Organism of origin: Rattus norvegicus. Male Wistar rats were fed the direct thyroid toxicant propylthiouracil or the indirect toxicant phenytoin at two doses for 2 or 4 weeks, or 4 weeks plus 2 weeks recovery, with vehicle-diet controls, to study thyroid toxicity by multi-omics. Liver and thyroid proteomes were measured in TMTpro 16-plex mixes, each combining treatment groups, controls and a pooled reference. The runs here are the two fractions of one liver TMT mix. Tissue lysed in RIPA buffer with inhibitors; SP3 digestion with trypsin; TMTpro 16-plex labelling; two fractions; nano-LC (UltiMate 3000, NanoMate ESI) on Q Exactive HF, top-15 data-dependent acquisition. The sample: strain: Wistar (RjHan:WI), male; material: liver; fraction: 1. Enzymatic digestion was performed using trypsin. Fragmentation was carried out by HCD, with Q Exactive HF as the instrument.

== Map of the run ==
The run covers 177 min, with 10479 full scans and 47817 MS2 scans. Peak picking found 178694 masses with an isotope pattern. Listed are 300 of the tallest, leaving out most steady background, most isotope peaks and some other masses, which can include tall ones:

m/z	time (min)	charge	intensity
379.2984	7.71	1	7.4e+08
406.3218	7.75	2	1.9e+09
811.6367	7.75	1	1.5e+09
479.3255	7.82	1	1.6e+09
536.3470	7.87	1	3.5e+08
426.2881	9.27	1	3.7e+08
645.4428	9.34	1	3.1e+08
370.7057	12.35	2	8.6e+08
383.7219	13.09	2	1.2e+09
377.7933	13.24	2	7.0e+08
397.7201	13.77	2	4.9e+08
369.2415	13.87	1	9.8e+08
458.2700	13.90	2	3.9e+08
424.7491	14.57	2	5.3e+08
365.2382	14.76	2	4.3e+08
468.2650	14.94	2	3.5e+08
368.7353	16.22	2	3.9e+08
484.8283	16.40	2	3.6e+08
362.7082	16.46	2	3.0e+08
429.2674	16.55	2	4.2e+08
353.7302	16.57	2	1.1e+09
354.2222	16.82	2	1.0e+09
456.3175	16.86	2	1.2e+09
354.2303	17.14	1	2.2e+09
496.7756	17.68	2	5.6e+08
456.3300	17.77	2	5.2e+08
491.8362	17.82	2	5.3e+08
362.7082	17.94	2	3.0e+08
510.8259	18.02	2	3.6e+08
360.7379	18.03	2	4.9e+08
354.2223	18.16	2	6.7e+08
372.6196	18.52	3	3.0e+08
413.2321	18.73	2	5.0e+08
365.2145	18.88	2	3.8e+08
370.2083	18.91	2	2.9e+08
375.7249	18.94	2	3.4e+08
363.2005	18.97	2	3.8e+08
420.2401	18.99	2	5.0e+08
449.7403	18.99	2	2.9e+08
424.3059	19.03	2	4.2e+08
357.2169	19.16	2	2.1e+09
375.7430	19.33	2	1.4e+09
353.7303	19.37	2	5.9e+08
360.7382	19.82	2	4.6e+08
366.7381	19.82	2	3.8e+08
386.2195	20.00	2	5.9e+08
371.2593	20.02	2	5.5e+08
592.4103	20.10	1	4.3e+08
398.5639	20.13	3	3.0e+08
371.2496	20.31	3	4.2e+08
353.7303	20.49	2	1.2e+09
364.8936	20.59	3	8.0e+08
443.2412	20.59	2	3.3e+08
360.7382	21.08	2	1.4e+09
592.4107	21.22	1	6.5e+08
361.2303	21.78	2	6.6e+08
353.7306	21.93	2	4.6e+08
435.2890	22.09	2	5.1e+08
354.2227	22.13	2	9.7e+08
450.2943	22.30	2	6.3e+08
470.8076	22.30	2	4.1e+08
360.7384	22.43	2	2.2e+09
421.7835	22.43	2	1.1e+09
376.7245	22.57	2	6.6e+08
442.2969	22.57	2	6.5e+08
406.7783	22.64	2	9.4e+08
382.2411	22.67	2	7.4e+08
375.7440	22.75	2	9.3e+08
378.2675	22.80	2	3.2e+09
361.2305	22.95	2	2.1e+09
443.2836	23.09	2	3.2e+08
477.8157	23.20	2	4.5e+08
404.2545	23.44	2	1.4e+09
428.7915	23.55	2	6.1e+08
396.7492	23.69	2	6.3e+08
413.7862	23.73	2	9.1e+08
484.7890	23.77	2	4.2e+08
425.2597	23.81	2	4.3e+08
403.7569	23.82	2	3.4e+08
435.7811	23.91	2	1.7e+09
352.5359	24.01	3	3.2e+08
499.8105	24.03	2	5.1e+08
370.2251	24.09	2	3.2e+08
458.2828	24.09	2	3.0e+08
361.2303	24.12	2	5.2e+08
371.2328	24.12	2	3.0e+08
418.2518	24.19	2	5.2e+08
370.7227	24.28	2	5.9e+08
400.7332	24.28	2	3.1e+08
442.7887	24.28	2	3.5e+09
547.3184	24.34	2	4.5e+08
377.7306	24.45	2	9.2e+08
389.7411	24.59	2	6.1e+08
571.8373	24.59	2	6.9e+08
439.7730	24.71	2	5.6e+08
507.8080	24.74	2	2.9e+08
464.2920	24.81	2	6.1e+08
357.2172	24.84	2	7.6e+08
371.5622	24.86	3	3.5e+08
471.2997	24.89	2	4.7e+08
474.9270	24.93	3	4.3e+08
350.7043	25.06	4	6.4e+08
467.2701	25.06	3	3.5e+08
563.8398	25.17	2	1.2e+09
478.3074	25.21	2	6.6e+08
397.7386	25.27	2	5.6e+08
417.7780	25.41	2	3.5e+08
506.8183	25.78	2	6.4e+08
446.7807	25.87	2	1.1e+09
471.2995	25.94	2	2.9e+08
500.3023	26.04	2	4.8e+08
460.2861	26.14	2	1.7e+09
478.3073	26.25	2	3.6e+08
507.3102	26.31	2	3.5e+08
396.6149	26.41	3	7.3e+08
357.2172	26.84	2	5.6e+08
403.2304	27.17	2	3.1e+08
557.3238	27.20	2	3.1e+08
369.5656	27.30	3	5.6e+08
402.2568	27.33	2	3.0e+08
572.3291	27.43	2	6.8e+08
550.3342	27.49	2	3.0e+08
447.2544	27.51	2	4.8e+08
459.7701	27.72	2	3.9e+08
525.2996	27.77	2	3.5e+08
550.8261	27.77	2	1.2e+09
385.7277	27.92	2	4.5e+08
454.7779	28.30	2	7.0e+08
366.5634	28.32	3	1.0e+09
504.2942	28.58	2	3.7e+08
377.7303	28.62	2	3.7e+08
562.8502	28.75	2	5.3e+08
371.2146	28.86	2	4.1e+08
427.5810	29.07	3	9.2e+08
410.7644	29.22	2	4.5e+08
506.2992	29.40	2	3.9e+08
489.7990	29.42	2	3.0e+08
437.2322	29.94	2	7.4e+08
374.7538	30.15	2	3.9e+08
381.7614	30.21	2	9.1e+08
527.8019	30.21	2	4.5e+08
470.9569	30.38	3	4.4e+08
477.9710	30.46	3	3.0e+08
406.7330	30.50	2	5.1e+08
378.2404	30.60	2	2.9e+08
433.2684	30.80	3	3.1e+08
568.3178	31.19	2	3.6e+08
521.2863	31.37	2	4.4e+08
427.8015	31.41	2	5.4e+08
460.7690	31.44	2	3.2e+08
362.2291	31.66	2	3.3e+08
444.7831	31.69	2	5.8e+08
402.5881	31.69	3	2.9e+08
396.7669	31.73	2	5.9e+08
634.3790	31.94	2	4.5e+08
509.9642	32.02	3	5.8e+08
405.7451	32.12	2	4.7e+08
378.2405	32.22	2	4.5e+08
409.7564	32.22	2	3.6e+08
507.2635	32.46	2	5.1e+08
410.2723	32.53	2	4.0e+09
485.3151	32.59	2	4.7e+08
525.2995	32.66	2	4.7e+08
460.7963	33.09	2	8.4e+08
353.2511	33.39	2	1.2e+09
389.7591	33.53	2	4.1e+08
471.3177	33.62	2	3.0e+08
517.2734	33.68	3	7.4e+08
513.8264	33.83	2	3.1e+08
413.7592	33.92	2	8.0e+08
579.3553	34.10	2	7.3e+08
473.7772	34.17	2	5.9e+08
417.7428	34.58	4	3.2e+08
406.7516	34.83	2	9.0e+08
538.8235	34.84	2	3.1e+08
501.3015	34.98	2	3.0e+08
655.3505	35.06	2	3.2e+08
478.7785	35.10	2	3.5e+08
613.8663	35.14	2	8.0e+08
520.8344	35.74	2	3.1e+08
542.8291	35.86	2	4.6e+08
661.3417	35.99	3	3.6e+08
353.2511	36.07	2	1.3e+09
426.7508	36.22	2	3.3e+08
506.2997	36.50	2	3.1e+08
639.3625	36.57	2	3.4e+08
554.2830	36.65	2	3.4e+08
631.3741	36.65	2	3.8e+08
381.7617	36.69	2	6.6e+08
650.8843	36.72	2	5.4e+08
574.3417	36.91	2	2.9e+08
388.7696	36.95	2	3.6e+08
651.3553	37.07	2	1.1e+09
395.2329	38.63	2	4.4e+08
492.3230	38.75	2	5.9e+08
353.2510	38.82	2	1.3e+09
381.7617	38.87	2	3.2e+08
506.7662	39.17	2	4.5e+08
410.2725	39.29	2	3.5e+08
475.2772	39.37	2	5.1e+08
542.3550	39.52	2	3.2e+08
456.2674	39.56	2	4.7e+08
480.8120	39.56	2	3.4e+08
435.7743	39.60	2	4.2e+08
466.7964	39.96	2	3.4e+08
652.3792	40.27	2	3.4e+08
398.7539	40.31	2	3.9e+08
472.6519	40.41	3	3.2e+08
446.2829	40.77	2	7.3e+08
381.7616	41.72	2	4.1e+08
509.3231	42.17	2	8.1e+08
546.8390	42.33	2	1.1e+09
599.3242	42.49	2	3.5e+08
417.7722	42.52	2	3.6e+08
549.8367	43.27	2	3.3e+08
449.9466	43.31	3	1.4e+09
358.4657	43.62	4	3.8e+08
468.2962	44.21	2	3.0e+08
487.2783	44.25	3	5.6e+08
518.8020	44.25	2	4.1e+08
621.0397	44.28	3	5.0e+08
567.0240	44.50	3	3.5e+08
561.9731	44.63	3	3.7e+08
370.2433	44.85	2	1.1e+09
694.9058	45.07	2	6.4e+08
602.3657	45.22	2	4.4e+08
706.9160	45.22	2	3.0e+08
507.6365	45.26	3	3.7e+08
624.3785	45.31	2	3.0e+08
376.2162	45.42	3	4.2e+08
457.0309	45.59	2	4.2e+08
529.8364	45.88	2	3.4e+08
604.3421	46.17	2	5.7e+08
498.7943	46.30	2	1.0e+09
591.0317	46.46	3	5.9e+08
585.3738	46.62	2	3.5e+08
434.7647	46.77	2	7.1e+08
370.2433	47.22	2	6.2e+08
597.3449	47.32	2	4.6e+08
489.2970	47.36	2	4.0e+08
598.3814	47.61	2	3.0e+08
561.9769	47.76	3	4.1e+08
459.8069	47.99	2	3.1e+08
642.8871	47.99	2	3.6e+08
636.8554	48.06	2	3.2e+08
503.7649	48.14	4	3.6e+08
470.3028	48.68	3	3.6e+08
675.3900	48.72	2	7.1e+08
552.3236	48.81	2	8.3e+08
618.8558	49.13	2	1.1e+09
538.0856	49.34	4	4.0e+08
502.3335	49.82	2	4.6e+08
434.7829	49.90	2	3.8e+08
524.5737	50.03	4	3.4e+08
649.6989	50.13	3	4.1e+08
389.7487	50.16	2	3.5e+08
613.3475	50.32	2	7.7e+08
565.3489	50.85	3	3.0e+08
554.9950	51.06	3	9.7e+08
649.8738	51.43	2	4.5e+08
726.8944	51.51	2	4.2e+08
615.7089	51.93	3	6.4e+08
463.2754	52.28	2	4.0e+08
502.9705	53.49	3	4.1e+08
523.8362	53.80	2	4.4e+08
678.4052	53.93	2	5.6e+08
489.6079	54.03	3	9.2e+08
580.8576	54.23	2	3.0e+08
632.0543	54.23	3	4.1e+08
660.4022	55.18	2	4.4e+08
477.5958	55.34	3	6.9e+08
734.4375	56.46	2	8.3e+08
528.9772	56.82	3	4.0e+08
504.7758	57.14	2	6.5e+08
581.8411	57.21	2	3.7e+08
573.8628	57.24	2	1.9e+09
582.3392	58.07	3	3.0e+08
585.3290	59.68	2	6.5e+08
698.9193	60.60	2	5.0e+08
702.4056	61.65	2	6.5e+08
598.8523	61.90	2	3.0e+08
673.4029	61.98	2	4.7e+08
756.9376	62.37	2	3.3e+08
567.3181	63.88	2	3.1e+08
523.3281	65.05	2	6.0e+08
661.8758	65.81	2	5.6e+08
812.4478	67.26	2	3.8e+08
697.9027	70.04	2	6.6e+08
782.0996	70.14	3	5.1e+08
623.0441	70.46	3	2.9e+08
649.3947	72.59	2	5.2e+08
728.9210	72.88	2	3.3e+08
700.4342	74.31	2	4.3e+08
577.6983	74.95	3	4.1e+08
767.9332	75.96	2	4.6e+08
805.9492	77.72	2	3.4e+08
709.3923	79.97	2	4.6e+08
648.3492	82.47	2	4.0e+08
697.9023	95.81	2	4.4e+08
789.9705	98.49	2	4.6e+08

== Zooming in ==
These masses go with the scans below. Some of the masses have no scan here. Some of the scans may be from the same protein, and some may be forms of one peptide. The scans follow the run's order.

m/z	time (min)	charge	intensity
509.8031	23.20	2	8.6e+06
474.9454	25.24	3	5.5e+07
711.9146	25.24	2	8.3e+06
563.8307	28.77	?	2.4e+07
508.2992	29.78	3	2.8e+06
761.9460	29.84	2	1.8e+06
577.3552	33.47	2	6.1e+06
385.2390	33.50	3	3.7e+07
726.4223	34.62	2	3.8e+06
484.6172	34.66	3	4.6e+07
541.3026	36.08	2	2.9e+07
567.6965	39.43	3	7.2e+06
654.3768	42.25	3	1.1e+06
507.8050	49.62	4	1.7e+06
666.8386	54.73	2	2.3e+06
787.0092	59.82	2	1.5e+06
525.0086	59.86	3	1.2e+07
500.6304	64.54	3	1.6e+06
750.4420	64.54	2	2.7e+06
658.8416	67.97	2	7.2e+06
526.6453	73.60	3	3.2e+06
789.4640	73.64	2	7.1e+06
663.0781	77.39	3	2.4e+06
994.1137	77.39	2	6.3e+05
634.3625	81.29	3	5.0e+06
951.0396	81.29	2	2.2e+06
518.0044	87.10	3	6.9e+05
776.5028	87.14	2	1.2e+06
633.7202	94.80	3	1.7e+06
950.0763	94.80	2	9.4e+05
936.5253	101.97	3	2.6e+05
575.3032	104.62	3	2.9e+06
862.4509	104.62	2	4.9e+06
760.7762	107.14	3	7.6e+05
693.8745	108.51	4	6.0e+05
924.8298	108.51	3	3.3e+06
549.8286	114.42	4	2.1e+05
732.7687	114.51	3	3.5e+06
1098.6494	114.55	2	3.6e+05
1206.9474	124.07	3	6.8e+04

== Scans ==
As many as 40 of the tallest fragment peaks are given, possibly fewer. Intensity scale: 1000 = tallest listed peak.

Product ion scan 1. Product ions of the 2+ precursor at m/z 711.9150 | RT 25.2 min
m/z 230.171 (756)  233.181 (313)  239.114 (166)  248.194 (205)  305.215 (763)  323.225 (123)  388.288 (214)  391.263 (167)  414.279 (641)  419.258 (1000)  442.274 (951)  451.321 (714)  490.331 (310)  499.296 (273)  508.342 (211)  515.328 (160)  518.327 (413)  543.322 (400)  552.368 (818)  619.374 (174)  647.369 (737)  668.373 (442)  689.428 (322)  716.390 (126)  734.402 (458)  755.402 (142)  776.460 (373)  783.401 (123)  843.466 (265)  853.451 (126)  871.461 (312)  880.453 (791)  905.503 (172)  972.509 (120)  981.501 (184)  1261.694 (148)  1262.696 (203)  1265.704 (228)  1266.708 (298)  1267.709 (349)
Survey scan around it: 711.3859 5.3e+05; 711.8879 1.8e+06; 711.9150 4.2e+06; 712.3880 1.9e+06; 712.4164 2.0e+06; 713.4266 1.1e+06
Peak annotations: y1 451.32 | y2 552.37 | y3 689.43 | y4 776.46 | y5 905.50 | b1 419.26 | b2 518.33 | b3 647.37 | b4 734.40 | b5 871.46 | b6 972.51 | b4-H2O 716.39 | b5-H2O 853.45 | a1 391.26 | a2 490.33 | a3 619.37 | a5 843.47 | int. HT 239.11 | cleaved tag 305.22
First choice: [TMTpro]-NVESHTK[TMTpro]
Estimated confidence: almost certain, 99%
Competing matches: none

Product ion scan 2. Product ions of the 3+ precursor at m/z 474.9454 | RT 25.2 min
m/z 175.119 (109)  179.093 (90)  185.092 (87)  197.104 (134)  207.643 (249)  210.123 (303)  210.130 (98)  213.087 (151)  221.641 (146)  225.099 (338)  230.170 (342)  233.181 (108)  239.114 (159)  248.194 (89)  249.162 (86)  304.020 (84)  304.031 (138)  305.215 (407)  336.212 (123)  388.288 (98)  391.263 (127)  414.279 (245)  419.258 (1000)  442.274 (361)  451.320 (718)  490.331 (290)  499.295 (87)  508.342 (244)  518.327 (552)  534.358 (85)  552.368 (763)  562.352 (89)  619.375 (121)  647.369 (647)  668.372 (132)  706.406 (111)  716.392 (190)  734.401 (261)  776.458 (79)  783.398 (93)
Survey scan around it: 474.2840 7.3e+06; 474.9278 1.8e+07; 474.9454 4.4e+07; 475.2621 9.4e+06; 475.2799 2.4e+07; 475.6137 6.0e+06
The same neutral mass as scan 1, at another charge and at about the same time. Shared peaks include scan 1's b1, b2, b3, b4, y1, y2 and y4.
Peak annotations: y1 451.32 | y2 552.37 | y4 776.46 | b1 419.26 | b2 518.33 | b3 647.37 | b4 734.40 | y2-H2O 534.36 | y3-H2O^2 336.21 | b4-H2O 716.39 | a1 391.26 | a2 490.33 | a3 619.38 | a4 706.41 | int. SH-CO 197.10 | int. SH 225.10 | int. HT 239.11 | cleaved tag 305.22
First choice: [TMTpro]-NVESHTK[TMTpro]
Estimated confidence: almost certain, 99%
Competing matches: none

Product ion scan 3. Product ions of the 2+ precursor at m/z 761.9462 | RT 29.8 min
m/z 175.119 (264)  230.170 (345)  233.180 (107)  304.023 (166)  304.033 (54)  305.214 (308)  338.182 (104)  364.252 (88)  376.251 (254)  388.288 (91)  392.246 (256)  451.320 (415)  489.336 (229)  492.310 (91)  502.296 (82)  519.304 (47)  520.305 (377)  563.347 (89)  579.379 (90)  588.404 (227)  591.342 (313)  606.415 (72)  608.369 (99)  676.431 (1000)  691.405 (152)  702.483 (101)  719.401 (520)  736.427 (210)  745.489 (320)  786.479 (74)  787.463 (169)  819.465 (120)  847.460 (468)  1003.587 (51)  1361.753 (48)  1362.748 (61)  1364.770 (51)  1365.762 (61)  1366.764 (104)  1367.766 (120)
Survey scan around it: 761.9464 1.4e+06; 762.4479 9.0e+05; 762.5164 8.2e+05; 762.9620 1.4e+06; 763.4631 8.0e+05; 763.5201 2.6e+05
Peak annotations: y1 451.32 | y2 579.38 | y3 676.43 | y6 1003.59 | y6^2 502.30 | b1 392.25 | b2 520.31 | b3 591.34 | b4 719.40 | b5 847.46 | y4-H2O 786.48 | y4-NH3 787.46 | a1 364.25 | a2 492.31 | a3 563.35 | a4 691.41 | a5 819.47 | cleaved tag 305.21
First choice: [TMTpro]-SQAQQPQK[TMTpro]
Estimated confidence: almost certain, 99%
Competing matches: none

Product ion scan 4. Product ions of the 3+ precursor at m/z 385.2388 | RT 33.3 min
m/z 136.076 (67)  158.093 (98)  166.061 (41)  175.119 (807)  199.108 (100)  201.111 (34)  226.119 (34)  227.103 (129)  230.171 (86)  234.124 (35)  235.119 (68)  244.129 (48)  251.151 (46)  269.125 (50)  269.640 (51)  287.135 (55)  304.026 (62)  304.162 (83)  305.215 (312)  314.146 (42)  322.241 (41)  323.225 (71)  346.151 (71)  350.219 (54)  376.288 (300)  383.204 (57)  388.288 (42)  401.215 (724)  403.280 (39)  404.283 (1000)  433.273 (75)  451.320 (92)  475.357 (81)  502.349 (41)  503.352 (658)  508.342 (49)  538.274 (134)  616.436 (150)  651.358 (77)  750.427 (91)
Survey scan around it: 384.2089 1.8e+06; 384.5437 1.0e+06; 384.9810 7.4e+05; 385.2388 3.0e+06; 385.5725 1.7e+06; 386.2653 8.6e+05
Peak annotations: y1 175.12 | y2 304.16 | y3 401.22 | y3^2 201.11 | y4 538.27 | y4^2 269.64 | y5 651.36 | y6 750.43 | b1 404.28 | b2 503.35 | b3 616.44 | y1-NH3 158.09 | y2-NH3 287.14 | y3-H2O 383.20 | a1 376.29 | a2 475.36 | int. PE-CO 199.11 | int. PE 227.10 | int. HP 235.12 | int. LH 251.15 | int. VLH 350.22 | cleaved tag 305.22
First choice: [TMTpro]-VVLHPER
Estimated confidence: almost certain, 99%
Competing matches: none

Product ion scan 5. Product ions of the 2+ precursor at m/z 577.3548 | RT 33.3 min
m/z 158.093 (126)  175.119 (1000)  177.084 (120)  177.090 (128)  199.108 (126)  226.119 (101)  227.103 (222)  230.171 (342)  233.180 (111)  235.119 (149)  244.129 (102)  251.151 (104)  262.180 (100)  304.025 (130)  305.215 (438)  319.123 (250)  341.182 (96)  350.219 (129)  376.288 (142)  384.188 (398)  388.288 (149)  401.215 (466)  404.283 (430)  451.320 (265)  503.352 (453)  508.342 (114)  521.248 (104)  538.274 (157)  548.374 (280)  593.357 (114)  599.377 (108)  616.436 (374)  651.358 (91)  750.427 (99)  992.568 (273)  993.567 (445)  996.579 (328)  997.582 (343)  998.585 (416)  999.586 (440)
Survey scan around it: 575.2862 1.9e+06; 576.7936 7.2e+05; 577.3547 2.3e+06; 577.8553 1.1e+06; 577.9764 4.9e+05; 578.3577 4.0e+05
The same neutral mass as scan 4, in a different charge state and at about the same time. The peaks in common include that scan's b1, b2, b3, y1, y3, y4, y5 and y6.
Peak annotations: y1 175.12 | y3 401.22 | y4 538.27 | y5 651.36 | y6 750.43 | b1 404.28 | b2 503.35 | b3 616.44 | y1-NH3 158.09 | y3-NH3 384.19 | y4-NH3 521.25 | a1 376.29 | int. VLH 350.22 | cleaved tag 305.22
First choice: [TMTpro]-VVLHPER
Estimated confidence: almost certain, 99%
Competing matches: none

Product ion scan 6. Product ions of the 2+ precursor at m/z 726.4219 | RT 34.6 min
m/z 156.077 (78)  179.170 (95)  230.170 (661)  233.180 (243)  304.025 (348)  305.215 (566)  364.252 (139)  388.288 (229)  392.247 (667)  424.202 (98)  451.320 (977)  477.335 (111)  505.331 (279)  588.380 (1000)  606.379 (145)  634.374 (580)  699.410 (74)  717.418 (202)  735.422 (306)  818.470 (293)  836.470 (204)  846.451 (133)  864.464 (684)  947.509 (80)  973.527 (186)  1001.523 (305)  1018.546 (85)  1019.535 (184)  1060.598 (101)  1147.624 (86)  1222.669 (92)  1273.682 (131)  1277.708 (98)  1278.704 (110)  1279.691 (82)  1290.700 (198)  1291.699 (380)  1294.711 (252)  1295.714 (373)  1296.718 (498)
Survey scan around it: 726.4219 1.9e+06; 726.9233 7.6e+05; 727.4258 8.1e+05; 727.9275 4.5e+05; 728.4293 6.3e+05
Peak annotations: y1 451.32 | y2 588.38 | y3 717.42 | y4 818.47 | y5 947.51 | y6 1060.60 | b1 392.25 | b2 505.33 | b3 634.37 | b4 735.42 | b5 864.46 | b6 1001.52 | y3-H2O 699.41 | b5-H2O 846.45 | a1 364.25 | a2 477.34 | a3 606.38 | a5 836.47 | a6 973.53 | cleaved tag 305.22
First choice: [TMTpro]-SLETEHK[TMTpro]
Estimated confidence: almost certain, 99%
Competing matches: none

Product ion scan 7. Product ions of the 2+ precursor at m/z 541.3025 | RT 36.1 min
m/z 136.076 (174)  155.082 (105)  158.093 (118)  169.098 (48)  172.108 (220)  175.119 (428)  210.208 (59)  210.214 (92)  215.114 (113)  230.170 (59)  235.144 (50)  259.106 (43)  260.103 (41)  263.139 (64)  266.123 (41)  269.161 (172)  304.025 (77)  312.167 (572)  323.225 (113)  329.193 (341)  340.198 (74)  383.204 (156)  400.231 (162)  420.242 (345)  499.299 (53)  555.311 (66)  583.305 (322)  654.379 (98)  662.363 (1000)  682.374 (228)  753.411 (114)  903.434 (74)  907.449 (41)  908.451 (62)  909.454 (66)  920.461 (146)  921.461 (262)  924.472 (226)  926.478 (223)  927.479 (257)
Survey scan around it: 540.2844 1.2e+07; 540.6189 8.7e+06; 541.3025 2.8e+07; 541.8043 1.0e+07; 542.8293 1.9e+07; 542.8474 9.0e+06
Peak annotations: y1 175.12 | y3 329.19 | y4 400.23 | y5 499.30 | y6 662.36 | b1 420.24 | b2 583.31 | b3 682.37 | b4 753.41 | y1-NH3 158.09 | y2-NH3 215.11 | y3-NH3 312.17 | y4-NH3 383.20 | a2 555.31 | a3 654.38 | int. PG 155.08 | int. AP 169.10 | int. YV-CO 235.14 | int. YV 263.14 | immonium Y 136.08
First choice: [TMTpro]-DYVAPGR
Estimated confidence: almost certain, 99%
Competing matches: none

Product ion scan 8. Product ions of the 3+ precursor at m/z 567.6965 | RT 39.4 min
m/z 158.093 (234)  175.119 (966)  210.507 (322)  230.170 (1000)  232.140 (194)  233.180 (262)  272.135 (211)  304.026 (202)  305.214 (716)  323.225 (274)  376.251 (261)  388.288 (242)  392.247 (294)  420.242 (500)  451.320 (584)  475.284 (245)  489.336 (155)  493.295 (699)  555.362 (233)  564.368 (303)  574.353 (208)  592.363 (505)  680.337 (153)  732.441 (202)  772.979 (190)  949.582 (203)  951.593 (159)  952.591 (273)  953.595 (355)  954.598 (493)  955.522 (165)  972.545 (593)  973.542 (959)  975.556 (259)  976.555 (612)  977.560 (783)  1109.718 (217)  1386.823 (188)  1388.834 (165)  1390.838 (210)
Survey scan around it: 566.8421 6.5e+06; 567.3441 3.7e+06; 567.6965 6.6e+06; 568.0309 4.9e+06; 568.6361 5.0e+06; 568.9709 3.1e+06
Peak annotations: y1 451.32 | y4 1109.72 | y4^2 555.36 | b1 392.25 | b2 493.30 | b3 592.36 | b2-H2O 475.28 | b3-H2O 574.35 | a3 564.37 | cleaved tag 305.21
First choice: [TMTpro]-STVPEK[TMTpro]K[TMTpro]
Estimated confidence: highly likely, 90%
Competing matches: none

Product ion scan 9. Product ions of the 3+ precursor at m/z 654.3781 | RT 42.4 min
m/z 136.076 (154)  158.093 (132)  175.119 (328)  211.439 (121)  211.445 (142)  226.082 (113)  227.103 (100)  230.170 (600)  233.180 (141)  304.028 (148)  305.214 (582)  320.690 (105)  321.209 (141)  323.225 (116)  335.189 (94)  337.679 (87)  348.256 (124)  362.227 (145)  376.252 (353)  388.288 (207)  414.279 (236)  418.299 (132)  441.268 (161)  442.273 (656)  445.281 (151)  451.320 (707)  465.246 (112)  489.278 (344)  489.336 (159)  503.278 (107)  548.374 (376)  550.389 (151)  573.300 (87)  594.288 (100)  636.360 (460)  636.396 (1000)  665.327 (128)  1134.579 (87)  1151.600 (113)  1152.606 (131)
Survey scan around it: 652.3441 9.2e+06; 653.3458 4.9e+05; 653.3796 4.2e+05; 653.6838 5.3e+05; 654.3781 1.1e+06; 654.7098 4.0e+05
Peak annotations: y1 451.32 | y2 548.37 | b1 465.25 | b2 594.29 | b3 665.33 | cleaved tag 305.21
First choice: [TMTpro]-C[Carbamidomethyl]EAVC[Carbamidomethyl]GK[TMTpro]PK[TMTpro]
Estimated confidence: more likely than not, 65%
Competing matches: none

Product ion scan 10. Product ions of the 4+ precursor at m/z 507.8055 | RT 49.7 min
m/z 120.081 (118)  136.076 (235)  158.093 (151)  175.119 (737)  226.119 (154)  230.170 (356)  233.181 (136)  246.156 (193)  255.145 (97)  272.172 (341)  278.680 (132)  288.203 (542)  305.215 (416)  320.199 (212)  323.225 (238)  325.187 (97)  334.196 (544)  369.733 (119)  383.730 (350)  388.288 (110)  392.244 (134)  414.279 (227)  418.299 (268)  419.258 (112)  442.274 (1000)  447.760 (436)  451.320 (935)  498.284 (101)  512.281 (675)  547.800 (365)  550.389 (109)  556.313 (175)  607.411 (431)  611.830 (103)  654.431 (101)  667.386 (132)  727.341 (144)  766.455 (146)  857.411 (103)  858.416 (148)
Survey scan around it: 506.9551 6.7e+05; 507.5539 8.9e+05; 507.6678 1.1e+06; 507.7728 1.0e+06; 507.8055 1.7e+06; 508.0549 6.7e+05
Peak annotations: y1 451.32 | y2 550.39 | y3 607.41 | b1 442.27 | b3 667.39 | b3^2 334.20 | b4 766.46 | b4^2 383.73 | b5^2 447.76 | b6^2 512.28 | b7^2 547.80 | b8^2 611.83 | b3-H2O^2 325.19 | a1 414.28 | int. PQ 226.12 | cleaved tag 305.22
First choice: [TMTpro]-HPQVQEAQVVGVK[TMTpro] isolated at M+1
Estimated confidence: almost certain, 99%
Competing matches: none

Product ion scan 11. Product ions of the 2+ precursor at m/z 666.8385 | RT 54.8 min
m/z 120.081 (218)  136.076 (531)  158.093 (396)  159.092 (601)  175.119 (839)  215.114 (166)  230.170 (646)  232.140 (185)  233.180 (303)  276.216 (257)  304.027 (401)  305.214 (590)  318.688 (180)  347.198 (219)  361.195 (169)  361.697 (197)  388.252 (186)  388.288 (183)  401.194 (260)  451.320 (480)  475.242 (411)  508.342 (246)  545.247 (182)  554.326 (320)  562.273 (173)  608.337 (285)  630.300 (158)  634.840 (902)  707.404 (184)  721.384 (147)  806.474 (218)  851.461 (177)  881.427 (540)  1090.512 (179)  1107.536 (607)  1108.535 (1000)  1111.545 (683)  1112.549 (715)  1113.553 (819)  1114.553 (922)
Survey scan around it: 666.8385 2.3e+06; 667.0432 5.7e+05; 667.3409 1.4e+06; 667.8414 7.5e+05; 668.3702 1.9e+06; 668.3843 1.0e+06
Peak annotations: y1 175.12 | y2 232.14 | y4 475.24 | y5 562.27 | y8 881.43 | y1-NH3 158.09 | y2-NH3 215.11 | y3-NH3 401.19 | y5-NH3 545.25 | b3-CH4SO 608.34 | b4-CH4SO 707.40 | b6-CH4SO 851.46 | parent-CH4SO^2 634.84 | immonium Y 136.08 | immonium W 159.09 | cleaved tag 305.21
First choice: [TMTpro]-M[Oxidation]GYVSGWGR
Estimated confidence: almost certain, 99%
Competing matches: none

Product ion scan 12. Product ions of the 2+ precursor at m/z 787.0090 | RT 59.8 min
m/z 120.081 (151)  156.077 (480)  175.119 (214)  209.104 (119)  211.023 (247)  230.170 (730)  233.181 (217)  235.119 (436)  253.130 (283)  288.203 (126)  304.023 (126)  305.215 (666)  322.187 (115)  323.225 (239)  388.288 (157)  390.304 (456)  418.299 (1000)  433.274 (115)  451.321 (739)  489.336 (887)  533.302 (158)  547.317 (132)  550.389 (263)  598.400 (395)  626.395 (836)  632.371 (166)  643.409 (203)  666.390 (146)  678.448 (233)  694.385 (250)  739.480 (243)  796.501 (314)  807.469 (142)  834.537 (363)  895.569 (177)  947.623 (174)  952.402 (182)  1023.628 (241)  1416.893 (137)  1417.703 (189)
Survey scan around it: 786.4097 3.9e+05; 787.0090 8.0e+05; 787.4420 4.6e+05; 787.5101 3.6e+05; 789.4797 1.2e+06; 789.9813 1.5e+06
Peak annotations: y1 451.32 | y2 550.39 | y3 678.45 | y5 834.54 | y6 947.62 | b1 418.30 | b2 489.34 | b3 626.40 | b4 739.48 | b5 796.50 | b6 895.57 | b7 1023.63 | a1 390.30 | a3 598.40 | int. AH 209.10 | int. AHL 322.19 | cleaved tag 305.22
First choice: [TMTpro]-LAHLGVQVK[TMTpro]
Estimated confidence: almost certain, 99%
Competing matches: none

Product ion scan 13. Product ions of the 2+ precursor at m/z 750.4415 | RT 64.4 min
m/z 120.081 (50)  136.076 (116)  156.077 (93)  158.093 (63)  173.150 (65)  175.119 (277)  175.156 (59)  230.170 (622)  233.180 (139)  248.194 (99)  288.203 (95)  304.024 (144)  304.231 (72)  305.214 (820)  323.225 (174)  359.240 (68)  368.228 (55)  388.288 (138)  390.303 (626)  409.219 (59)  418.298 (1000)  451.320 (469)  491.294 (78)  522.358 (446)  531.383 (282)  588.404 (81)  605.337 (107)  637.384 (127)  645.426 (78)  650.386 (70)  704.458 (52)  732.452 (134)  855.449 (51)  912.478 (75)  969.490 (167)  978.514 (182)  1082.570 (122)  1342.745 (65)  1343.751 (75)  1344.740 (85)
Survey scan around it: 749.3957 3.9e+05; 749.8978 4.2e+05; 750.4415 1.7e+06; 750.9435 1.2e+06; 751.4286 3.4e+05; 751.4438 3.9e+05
Peak annotations: y1 451.32 | y2 522.36 | y3 637.38 | y5 855.45 | y6 912.48 | b1 418.30 | b2 531.38 | b3 588.40 | b4 645.43 | b5 732.45 | a1 390.30 | a5 704.46 | cleaved tag 305.21
First choice: [TMTpro]-IIGGSMDAK[TMTpro]
Estimated confidence: almost certain, 99%
Competing matches: none

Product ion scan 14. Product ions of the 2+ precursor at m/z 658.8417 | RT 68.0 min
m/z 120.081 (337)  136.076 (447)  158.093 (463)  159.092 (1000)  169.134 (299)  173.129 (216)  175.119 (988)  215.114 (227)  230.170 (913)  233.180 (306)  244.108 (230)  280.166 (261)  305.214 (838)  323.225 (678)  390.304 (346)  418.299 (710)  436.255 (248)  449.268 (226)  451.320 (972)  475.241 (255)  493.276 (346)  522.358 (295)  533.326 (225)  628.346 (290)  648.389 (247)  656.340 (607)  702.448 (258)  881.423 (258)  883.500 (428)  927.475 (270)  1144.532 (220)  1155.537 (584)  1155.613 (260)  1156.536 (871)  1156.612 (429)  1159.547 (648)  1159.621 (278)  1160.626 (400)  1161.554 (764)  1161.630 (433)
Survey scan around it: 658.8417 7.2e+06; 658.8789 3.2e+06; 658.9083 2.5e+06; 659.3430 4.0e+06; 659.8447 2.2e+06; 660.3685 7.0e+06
Against scan 11, the neutral mass is about 15.99 Da lighter. The peaks in common include that scan's y1, y4 and y8.
Peak annotations: y1 175.12 | y4 475.24 | y8 881.42 | b1 436.26 | b2 493.28 | b3 656.34 | y1-NH3 158.09 | y2-NH3 215.11 | a3 628.35 | immonium Y 136.08 | immonium W 159.09 | cleaved tag 305.21
First choice: [TMTpro]-MGYVSGWGR
Estimated confidence: almost certain, 99%
Competing matches: none

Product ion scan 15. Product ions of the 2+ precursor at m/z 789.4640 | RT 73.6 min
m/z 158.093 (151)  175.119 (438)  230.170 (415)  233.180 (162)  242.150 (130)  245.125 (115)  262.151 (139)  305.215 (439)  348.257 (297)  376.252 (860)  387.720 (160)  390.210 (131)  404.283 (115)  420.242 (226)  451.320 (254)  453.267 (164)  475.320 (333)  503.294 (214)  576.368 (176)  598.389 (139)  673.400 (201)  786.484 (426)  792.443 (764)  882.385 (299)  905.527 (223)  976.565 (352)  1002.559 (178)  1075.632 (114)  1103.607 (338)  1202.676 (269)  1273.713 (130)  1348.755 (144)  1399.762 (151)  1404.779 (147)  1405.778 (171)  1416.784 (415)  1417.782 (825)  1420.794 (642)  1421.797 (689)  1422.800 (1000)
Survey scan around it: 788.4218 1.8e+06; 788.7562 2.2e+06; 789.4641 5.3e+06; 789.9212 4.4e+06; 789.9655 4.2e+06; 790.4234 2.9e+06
Peak annotations: y1 175.12 | y2 262.15 | y3 390.21 | y4 503.29 | y6 673.40 | y7 786.48 | y9 1002.56 | y10 1103.61 | y11 1202.68 | b1 376.25 | b2 475.32 | b3 576.37 | b5 792.44 | b6 905.53 | b7 976.57 | b8 1075.63 | y1-NH3 158.09 | y2-NH3 245.13 | a1 348.26 | int. LQ 242.15 | cleaved tag 305.22
First choice: [TMTpro]-AVTSEIAVLQSR
Estimated confidence: almost certain, 99%
Competing matches: none

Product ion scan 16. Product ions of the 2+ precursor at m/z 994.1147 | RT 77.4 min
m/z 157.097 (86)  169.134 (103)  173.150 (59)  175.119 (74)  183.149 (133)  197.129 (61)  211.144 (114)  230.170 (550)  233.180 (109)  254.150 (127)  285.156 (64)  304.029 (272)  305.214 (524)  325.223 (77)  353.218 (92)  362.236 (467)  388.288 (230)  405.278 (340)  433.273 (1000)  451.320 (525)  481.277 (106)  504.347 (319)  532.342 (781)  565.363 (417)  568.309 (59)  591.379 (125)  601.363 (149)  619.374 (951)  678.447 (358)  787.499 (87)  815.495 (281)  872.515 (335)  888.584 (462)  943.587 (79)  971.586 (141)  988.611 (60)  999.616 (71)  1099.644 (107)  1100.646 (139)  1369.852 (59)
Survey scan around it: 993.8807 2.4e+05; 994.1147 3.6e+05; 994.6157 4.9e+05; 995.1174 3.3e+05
Peak annotations: y1 451.32 | y2 565.36 | y3 678.45 | y5 888.58 | b1 362.24 | b2 433.27 | b3 532.34 | b4 619.37 | b6 815.50 | b7 872.52 | b8 971.59 | b9 1099.64 | y6-NH3 999.62 | b4-H2O 601.36 | a2 405.28 | a3 504.35 | a4 591.38 | a6 787.50 | a8 943.59 | int. VG 157.10 | int. PV-CO 169.13 | int. PI-CO 183.15 | int. PV 197.13 | int. PI 211.14 | int. PVG 254.15 | int. GVQ 285.16 | int. PVGV 353.22 | int. PVGVQ 481.28 | cleaved tag 305.21 | b9 iso1 1100.65
First choice: [TMTpro]-GAVSPVGVQPILNK[TMTpro]
Estimated confidence: almost certain, 99%
Competing matches: none

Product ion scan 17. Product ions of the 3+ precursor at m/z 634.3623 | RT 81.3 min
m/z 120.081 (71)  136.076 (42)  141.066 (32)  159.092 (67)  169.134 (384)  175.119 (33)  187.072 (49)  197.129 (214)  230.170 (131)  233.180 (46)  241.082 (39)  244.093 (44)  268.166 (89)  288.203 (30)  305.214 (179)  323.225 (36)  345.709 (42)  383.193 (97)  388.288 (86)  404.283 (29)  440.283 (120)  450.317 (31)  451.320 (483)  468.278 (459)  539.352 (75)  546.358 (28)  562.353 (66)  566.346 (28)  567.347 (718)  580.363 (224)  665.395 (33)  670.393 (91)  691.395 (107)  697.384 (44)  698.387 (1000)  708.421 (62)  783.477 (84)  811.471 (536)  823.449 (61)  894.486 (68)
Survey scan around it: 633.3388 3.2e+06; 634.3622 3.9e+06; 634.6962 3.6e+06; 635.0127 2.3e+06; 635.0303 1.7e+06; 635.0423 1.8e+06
Peak annotations: y1 451.32 | y2 580.36 | y3 708.42 | y4 823.45 | y5 894.49 | b1 468.28 | b2 567.35 | b3 698.39 | b4 811.47 | y2-H2O 562.35 | y3-NH3 691.40 | y3-H2O^2 345.71 | a1 440.28 | a2 539.35 | a3 670.39 | a4 783.48 | int. PV-CO 169.13 | int. AD 187.07 | int. PV 197.13 | int. DQ 244.09 | int. PVA 268.17 | int. PVAD 383.19 | immonium Y 136.08 | cleaved tag 305.21
First choice: [TMTpro]-YVMLPVADQEK[TMTpro]
Estimated confidence: almost certain, 99%
Competing matches: none

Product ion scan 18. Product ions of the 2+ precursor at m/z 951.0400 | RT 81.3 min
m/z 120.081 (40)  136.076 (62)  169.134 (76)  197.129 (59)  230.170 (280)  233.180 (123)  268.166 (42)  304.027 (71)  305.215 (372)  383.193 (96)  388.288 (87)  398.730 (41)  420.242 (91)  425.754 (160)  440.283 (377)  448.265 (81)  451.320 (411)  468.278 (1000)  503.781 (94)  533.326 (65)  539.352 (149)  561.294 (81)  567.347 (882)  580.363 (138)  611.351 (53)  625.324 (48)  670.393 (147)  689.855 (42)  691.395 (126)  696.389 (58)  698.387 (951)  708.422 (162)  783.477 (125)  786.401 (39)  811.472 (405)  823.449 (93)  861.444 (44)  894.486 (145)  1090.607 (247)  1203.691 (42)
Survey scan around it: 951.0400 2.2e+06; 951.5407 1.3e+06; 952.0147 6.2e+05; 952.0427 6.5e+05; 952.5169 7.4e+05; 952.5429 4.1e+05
Same neutral mass as scan 17, in a different charge state and at about the same time. Shared peaks include that scan's b2, b3, b4, y1, y2, y3, y4 and y5.
Peak annotations: y1 451.32 | y2 580.36 | y3 708.42 | y4 823.45 | y5 894.49 | y7 1090.61 | y8 1203.69 | b1 468.28 | b2 567.35 | b3 698.39 | b4 811.47 | y3-NH3 691.40 | a1 440.28 | a2 539.35 | a3 670.39 | a4 783.48 | int. PV-CO 169.13 | int. PV 197.13 | int. PVA 268.17 | int. PVAD 383.19 | immonium Y 136.08 | cleaved tag 305.22
First choice: [TMTpro]-YVMLPVADQEK[TMTpro]
Estimated confidence: almost certain, 99%
Competing matches: none

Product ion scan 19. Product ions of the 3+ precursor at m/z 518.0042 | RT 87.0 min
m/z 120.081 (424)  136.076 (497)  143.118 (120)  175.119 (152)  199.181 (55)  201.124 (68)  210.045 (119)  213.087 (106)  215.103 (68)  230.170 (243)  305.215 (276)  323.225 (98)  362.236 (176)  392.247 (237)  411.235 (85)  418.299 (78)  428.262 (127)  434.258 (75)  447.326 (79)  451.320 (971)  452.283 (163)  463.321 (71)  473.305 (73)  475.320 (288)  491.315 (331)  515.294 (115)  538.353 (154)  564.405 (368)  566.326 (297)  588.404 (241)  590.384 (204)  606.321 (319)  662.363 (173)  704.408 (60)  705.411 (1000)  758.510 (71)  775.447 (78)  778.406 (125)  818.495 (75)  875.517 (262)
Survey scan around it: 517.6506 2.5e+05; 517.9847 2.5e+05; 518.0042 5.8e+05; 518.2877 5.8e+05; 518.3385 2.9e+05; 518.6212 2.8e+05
Peak annotations: y1 451.32 | y2 564.41 | b1 392.25 | b2 491.32 | b3 590.38 | b4 705.41 | b5 818.50 | b6 875.52 | b2-H2O 473.31 | a2 463.32 | int. VD 215.10 | cleaved tag 305.22
First choice: [TMTpro]-SVVDIGLIK[TMTpro]
Estimated confidence: almost certain, 99%
Competing matches: none

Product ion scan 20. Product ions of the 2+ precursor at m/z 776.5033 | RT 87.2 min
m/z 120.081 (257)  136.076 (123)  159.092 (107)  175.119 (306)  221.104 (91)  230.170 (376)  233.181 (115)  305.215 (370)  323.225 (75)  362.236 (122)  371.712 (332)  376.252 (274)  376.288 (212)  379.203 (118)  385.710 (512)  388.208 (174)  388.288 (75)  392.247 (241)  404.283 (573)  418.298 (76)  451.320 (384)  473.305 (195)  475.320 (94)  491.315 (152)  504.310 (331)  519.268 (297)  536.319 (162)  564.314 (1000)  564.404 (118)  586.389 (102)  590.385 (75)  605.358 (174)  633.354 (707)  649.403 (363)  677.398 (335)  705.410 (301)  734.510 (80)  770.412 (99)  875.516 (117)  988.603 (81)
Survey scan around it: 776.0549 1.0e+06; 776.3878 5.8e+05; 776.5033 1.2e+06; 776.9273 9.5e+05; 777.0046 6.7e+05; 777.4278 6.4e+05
Same neutral mass as scan 19, in a different charge state and at about the same time. Shared peaks include that scan's b1, b2, b3, b4, b6, y1 and y2.
Peak annotations: y1 451.32 | y2 564.40 | y4 734.51 | b1 392.25 | b2 491.32 | b3 590.39 | b4 705.41 | b6 875.52 | b7 988.60 | b2-H2O 473.31 | cleaved tag 305.22
First choice: [TMTpro]-SVVDIGLIK[TMTpro]
Estimated confidence: almost certain, 99%
Competing matches: none

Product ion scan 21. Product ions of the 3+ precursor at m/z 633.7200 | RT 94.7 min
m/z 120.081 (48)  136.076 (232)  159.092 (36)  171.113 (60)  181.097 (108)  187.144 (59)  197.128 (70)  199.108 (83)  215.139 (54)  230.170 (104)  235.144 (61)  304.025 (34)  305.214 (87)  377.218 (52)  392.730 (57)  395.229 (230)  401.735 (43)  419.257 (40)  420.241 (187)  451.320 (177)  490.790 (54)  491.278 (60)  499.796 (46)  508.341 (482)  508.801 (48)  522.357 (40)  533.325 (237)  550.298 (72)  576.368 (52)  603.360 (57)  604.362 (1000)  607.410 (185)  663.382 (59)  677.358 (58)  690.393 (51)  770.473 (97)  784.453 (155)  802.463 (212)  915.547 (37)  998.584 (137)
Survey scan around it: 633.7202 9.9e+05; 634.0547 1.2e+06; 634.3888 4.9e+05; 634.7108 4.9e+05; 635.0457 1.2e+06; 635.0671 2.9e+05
Peak annotations: y1 451.32 | y2 508.34 | y3 607.41 | y4 770.47 | b1 420.24 | b2 533.33 | b3 604.36 | b5 802.46 | b6 915.55 | b5-H2O 784.45 | b7-H2O 998.58 | a3 576.37 | int. PT-CO 171.11 | int. PT-H2O 181.10 | int. TL-CO 187.14 | int. TL-H2O 197.13 | int. PT 199.11 | int. TL 215.14 | immonium Y 136.08 | cleaved tag 305.21
First choice: [TMTpro]-DIAPTLTLYVGK[TMTpro]
Estimated confidence: almost certain, 99%
Competing matches: none

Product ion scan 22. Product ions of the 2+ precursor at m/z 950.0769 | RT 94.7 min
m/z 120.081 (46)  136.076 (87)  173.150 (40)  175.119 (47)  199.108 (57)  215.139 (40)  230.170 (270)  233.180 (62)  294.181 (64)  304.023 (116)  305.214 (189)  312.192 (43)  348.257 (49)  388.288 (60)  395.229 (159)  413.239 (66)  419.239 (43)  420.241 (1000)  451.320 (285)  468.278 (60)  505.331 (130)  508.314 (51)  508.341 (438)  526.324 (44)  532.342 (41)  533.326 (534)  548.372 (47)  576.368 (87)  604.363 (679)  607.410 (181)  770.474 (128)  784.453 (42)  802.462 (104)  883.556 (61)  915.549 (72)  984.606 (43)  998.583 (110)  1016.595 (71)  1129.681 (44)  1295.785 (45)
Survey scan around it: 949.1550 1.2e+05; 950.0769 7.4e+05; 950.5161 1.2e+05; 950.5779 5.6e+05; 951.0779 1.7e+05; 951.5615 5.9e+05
The same neutral mass as scan 21, at another charge and at about the same time. The peaks in common include that scan's b2, b3, b5, b6, y1, y2, y3 and y4.
Peak annotations: y1 451.32 | y2 508.34 | y3 607.41 | y4 770.47 | y5 883.56 | y6 984.61 | y9 1295.79 | b1 420.24 | b2 533.33 | b3 604.36 | b5 802.46 | b6 915.55 | b7 1016.60 | b8 1129.68 | b5-H2O 784.45 | b7-H2O 998.58 | a2 505.33 | a3 576.37 | int. PT 199.11 | int. TL 215.14 | int. PTL-H2O 294.18 | int. PTL 312.19 | int. PTLT 413.24 | int. PTLTL 526.32 | immonium Y 136.08 | cleaved tag 305.21
First choice: [TMTpro]-DIAPTLTLYVGK[TMTpro]
Estimated confidence: almost certain, 99%
Competing matches: none

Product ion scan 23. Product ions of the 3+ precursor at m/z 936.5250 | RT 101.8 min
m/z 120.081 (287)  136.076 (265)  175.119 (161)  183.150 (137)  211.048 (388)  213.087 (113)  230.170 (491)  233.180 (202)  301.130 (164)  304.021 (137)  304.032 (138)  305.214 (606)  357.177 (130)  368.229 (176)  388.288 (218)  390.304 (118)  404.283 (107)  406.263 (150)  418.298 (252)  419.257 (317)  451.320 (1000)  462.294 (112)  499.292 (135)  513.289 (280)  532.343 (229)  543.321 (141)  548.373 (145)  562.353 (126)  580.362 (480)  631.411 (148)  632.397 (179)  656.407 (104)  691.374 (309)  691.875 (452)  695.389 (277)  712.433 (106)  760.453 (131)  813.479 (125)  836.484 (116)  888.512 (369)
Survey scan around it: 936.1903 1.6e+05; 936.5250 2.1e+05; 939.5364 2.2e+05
Peak annotations: y1 451.32 | y3 712.43 | y4 813.48 | b1 419.26 | b2 532.34 | b3 631.41 | b4 760.45 | b5 888.51 | b6^2 513.29 | b9^2 691.37 | int. VEQ 357.18 | immonium F 120.08 | immonium Y 136.08 | cleaved tag 305.21 | b9^2 iso1 691.88
First choice: [TMTpro]-NLVEQHIQDIVVHYTFNK[TMTpro] isolated at M+2
Estimated confidence: almost certain, 99%
Competing matches: none

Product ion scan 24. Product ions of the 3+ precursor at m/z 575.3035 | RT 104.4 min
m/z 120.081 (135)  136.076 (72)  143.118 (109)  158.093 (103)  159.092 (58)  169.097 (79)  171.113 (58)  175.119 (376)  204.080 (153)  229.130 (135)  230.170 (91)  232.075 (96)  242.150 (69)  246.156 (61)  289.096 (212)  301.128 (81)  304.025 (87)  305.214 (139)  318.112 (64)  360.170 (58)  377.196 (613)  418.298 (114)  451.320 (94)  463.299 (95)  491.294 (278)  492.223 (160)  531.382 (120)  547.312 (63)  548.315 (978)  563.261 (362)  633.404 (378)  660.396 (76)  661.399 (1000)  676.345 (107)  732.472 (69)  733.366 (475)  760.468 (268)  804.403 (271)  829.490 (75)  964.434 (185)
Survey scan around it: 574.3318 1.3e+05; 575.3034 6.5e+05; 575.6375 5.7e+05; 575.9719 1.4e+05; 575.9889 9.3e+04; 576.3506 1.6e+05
Peak annotations: y1 175.12 | y2 246.16 | y3 377.20 | y4 492.22 | y5 563.26 | y6 676.35 | y7 733.37 | y8 804.40 | y9 964.43 | b1 491.29 | b2 548.32 | b3 661.40 | b4 760.47 | y1-NH3 158.09 | y2-NH3 229.13 | y3-NH3 360.17 | a1 463.30 | a3 633.40 | a4 732.47 | int. GL-CO 143.12 | int. GL 171.11 | int. C[Carbamidomethyl]A-CO 204.08 | int. C[Carbamidomethyl]A 232.08 | int. AGL 242.15 | int. C[Carbamidomethyl]AG 289.10 | int. ADM 318.11 | immonium W 159.09 | cleaved tag 305.21
First choice: [TMTpro]-WGLVC[Carbamidomethyl]AGLADMAR
Estimated confidence: almost certain, 99%
Competing matches: none

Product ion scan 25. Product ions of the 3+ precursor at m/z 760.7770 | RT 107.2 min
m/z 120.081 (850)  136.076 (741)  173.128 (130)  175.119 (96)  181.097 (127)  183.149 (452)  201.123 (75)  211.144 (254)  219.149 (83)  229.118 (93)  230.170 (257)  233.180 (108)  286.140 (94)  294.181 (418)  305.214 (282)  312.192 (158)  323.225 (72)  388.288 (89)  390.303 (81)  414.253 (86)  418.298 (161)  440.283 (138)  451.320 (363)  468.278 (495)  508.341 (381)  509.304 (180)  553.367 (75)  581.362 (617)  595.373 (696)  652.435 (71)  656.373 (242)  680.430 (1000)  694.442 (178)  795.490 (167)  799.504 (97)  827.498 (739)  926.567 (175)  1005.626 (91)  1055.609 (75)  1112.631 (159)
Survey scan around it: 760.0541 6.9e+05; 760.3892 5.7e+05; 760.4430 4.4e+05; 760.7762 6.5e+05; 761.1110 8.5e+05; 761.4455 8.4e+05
Peak annotations: y1 451.32 | y2 508.34 | y3 595.37 | y4 694.44 | y5 795.49 | y7 1005.63 | b1 468.28 | b2 581.36 | b3 680.43 | b4 827.50 | b5 926.57 | b6 1055.61 | b7 1112.63 | a1 440.28 | a2 553.37 | a3 652.44 | a4 799.50 | int. TV-CO 173.13 | int. PL-CO 183.15 | int. TV 201.12 | int. PL 211.14 | int. VE 229.12 | int. VEG 286.14 | int. PLT-H2O 294.18 | int. PLT 312.19 | immonium F 120.08 | immonium Y 136.08 | cleaved tag 305.21
First choice: [TMTpro]-YIVFVEGYPLTVSGK[TMTpro]
Estimated confidence: almost certain, 99%
Competing matches: none

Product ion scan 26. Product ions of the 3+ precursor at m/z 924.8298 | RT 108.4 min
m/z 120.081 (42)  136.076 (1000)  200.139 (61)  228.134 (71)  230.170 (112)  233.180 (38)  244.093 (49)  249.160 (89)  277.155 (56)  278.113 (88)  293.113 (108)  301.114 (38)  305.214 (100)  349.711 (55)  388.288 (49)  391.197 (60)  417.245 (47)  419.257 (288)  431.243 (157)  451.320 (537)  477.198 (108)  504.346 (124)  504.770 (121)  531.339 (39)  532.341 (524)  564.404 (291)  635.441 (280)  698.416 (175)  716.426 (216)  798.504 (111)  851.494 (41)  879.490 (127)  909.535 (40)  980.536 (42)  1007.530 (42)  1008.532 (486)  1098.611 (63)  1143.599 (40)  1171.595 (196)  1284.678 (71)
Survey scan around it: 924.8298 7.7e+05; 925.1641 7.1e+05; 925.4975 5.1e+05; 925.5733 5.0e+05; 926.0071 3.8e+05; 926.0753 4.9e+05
Peak annotations: y1 451.32 | y2 564.40 | y3 635.44 | y4 798.50 | y7 1098.61 | b1 419.26 | b2 532.34 | b4 716.43 | b5 879.49 | b6 1008.53 | b7 1171.60 | b8 1284.68 | y5-NH3 909.54 | b4-H2O 698.42 | a2 504.35 | a5 851.49 | a6 980.54 | a7 1143.60 | int. NL-CO 200.14 | int. NL 228.13 | int. DQ 244.09 | int. YL-CO 249.16 | int. YL 277.16 | int. YN 278.11 | int. YE 293.11 | int. GDQ 301.11 | int. LYN 391.20 | int. PSYE 477.20 | immonium Y 136.08 | cleaved tag 305.21
First choice: [TMTpro]-NLPSYEYLYNLGDQYALK[TMTpro]
Estimated confidence: almost certain, 99%
Competing matches: none

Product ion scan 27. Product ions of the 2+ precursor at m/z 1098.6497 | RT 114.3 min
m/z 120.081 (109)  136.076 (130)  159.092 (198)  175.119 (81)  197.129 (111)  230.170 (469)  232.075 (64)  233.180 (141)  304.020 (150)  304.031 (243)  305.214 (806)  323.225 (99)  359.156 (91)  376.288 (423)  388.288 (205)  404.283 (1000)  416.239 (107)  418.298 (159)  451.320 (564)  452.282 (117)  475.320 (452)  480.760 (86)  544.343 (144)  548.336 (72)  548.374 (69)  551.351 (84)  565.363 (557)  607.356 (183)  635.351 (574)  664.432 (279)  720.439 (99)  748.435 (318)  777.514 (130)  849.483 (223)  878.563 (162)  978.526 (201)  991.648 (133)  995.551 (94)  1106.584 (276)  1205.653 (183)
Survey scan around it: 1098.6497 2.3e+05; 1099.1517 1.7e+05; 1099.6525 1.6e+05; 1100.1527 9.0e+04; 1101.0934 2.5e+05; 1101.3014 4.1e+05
Peak annotations: y1 451.32 | y2 565.36 | y3 664.43 | y4 777.51 | y5 878.56 | y6 991.65 | b1 404.28 | b2 475.32 | b3 635.35 | b4 748.44 | b5 849.48 | b6 978.53 | b7 1106.58 | b8 1205.65 | y2-NH3 548.34 | a1 376.29 | a3 607.36 | a4 720.44 | int. AC[Carbamidomethyl] 232.08 | int. TEQ 359.16 | cleaved tag 305.21
First choice: [TMTpro]-VAC[Carbamidomethyl]ITEQVLTLVNK[TMTpro]
Estimated confidence: almost certain, 99%
Competing matches: none

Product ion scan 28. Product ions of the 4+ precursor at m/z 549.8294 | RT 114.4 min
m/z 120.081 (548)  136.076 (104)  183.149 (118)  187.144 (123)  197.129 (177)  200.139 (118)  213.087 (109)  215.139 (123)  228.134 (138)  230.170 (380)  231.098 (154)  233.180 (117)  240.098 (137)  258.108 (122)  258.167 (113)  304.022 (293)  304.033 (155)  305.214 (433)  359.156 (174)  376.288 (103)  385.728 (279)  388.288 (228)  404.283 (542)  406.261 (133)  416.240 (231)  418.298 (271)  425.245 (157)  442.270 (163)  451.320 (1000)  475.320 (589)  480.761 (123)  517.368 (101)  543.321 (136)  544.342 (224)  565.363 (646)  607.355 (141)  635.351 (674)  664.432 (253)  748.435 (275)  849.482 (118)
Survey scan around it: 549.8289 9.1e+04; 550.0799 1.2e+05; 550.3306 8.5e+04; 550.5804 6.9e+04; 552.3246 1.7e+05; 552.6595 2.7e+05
Same neutral mass as scan 27, in a different charge state and at about the same time. Shared peaks include that scan's b1, b2, b3, b4, b5, y1, y2 and y3.
Peak annotations: y1 451.32 | y2 565.36 | y3 664.43 | b1 404.28 | b2 475.32 | b3 635.35 | b4 748.44 | b5 849.48 | a1 376.29 | a3 607.36 | int. IT-CO 187.14 | int. IT-H2O 197.13 | int. QV-CO 200.14 | int. TE-H2O 213.09 | int. IT 215.14 | int. QV 228.13 | int. TE 231.10 | int. EQ-H2O 240.10 | int. EQ 258.11 | int. TEQ 359.16 | cleaved tag 305.21
First choice: [TMTpro]-VAC[Carbamidomethyl]ITEQVLTLVNK[TMTpro]
Estimated confidence: almost certain, 99%
Competing matches: none

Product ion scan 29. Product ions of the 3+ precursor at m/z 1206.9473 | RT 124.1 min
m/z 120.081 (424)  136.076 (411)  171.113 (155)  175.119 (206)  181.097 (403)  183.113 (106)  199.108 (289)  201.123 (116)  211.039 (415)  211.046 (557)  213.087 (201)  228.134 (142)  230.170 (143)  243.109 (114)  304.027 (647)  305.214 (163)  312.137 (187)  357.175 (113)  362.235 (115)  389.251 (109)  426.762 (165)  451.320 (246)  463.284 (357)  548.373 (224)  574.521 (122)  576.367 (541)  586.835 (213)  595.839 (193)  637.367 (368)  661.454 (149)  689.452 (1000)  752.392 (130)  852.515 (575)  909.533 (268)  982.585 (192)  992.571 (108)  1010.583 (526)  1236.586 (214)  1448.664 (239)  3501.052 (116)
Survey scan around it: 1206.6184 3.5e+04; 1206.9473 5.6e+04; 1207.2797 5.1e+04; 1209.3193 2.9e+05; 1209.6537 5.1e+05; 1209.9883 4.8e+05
Peak annotations: y1 175.12 | y3 389.25 | y5 637.37 | y6 752.39 | y10 1236.59 | y12 1448.66 | b1 362.24 | b2 463.28 | b3 576.37 | b4 689.45 | b5 852.52 | b6 909.53 | b7 1010.58 | b7-H2O 992.57 | a3 548.37 | a4 661.45 | a7 982.59 | int. TP-CO 171.11 | int. TP-H2O 181.10 | int. TP 199.11 | int. PD 213.09 | int. LN 228.13 | int. NQ 243.11 | int. GTPT 357.18 | immonium F 120.08 | immonium Y 136.08 | cleaved tag 305.21
First choice: [TMTpro]-GTLLYGTPTMFVDILNQPDFSSYDFTTIR isolated at M+2
Estimated confidence: highly likely, 90%
Competing matches: none

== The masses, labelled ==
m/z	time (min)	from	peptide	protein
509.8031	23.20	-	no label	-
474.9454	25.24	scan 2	[TMTpro]-NVESHTK[TMTpro]	Rpn1
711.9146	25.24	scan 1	[TMTpro]-NVESHTK[TMTpro]	Rpn1
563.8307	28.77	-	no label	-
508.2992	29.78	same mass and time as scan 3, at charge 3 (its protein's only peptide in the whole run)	[TMTpro]-SQAQQPQK[TMTpro]	Lsm12 (rests on one peptide)
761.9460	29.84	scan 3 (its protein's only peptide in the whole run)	[TMTpro]-SQAQQPQK[TMTpro]	Lsm12 (rests on one peptide)
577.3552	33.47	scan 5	[TMTpro]-VVLHPER	Hp
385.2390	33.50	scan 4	[TMTpro]-VVLHPER	Hp
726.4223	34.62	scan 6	[TMTpro]-SLETEHK[TMTpro]	Rpn1
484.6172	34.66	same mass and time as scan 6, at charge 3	[TMTpro]-SLETEHK[TMTpro]	Rpn1
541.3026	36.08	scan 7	[TMTpro]-DYVAPGR	Hp
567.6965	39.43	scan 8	[TMTpro]-STVPEK[TMTpro]K[TMTpro]	Hp
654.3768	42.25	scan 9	[TMTpro]-C[Carbamidomethyl]EAVC[Carbamidomethyl]GK[TMTpro]PK[TMTpro] (uncertain)	Hp, if the peptide is right
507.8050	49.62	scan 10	[TMTpro]-HPQVQEAQVVGVK[TMTpro] isolated at M+1	Acsf2
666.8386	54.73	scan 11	[TMTpro]-M[Oxidation]GYVSGWGR	Hp
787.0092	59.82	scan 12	[TMTpro]-LAHLGVQVK[TMTpro]	Rpn1
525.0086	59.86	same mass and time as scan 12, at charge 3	[TMTpro]-LAHLGVQVK[TMTpro]	Rpn1
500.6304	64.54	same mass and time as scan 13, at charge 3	[TMTpro]-IIGGSMDAK[TMTpro]	Hp
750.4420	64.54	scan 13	[TMTpro]-IIGGSMDAK[TMTpro]	Hp
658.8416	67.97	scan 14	[TMTpro]-MGYVSGWGR	Hp
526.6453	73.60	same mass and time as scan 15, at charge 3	[TMTpro]-AVTSEIAVLQSR	Rpn1
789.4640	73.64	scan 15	[TMTpro]-AVTSEIAVLQSR	Rpn1
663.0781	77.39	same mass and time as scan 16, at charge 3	[TMTpro]-GAVSPVGVQPILNK[TMTpro]	Hp
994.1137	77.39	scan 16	[TMTpro]-GAVSPVGVQPILNK[TMTpro]	Hp
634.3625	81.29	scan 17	[TMTpro]-YVMLPVADQEK[TMTpro]	Hp
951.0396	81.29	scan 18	[TMTpro]-YVMLPVADQEK[TMTpro]	Hp
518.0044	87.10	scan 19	[TMTpro]-SVVDIGLIK[TMTpro]	Hp
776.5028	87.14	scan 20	[TMTpro]-SVVDIGLIK[TMTpro]	Hp
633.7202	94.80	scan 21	[TMTpro]-DIAPTLTLYVGK[TMTpro]	Hp
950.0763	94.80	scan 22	[TMTpro]-DIAPTLTLYVGK[TMTpro]	Hp
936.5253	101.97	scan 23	[TMTpro]-NLVEQHIQDIVVHYTFNK[TMTpro] isolated at M+2	Rpn1
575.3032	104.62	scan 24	[TMTpro]-WGLVC[Carbamidomethyl]AGLADMAR	Mpc2
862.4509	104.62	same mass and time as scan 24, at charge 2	[TMTpro]-WGLVC[Carbamidomethyl]AGLADMAR	Mpc2
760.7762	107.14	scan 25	[TMTpro]-YIVFVEGYPLTVSGK[TMTpro]	Acsf2
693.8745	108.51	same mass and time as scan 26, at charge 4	[TMTpro]-NLPSYEYLYNLGDQYALK[TMTpro]	Rpn1
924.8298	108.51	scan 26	[TMTpro]-NLPSYEYLYNLGDQYALK[TMTpro]	Rpn1
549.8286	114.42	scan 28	[TMTpro]-VAC[Carbamidomethyl]ITEQVLTLVNK[TMTpro]	Rpn1
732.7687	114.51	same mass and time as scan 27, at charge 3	[TMTpro]-VAC[Carbamidomethyl]ITEQVLTLVNK[TMTpro]	Rpn1
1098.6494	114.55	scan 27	[TMTpro]-VAC[Carbamidomethyl]ITEQVLTLVNK[TMTpro]	Rpn1
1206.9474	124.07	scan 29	[TMTpro]-GTLLYGTPTMFVDILNQPDFSSYDFTTIR isolated at M+2	Acsf2

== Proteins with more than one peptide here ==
- Scans 1, 2, 6, 12, 15, 23, 26, 27 and 28: 7 peptides of Dolichyl-diphosphooligosaccharide--protein glycosyltransferase subunit 1 (Rpn1, P07153). These scans cover residues 79-87, 179-185, 333-350, 413-430, 473-486 and 516-534 of its 605 residues.
- Scans 4, 5, 7, 8, 11, 13, 14, 16, 17, 18, 19, 20, 21 and 22: 9 peptides of Haptoglobin (Hp, P06866). These scans cover residues 103-111, 157-168, 177-192, 212-227, 239-249 and 257-277 of its 347 residues. Scan 9 may belong here too.
- Scans 10, 25 and 29: 3 peptides of Medium-chain acyl-CoA ligase ACSF2, mitochondrial (Acsf2, Q499N5). These scans cover residues 350-378, 532-544 and 585-599 of its 615 residues.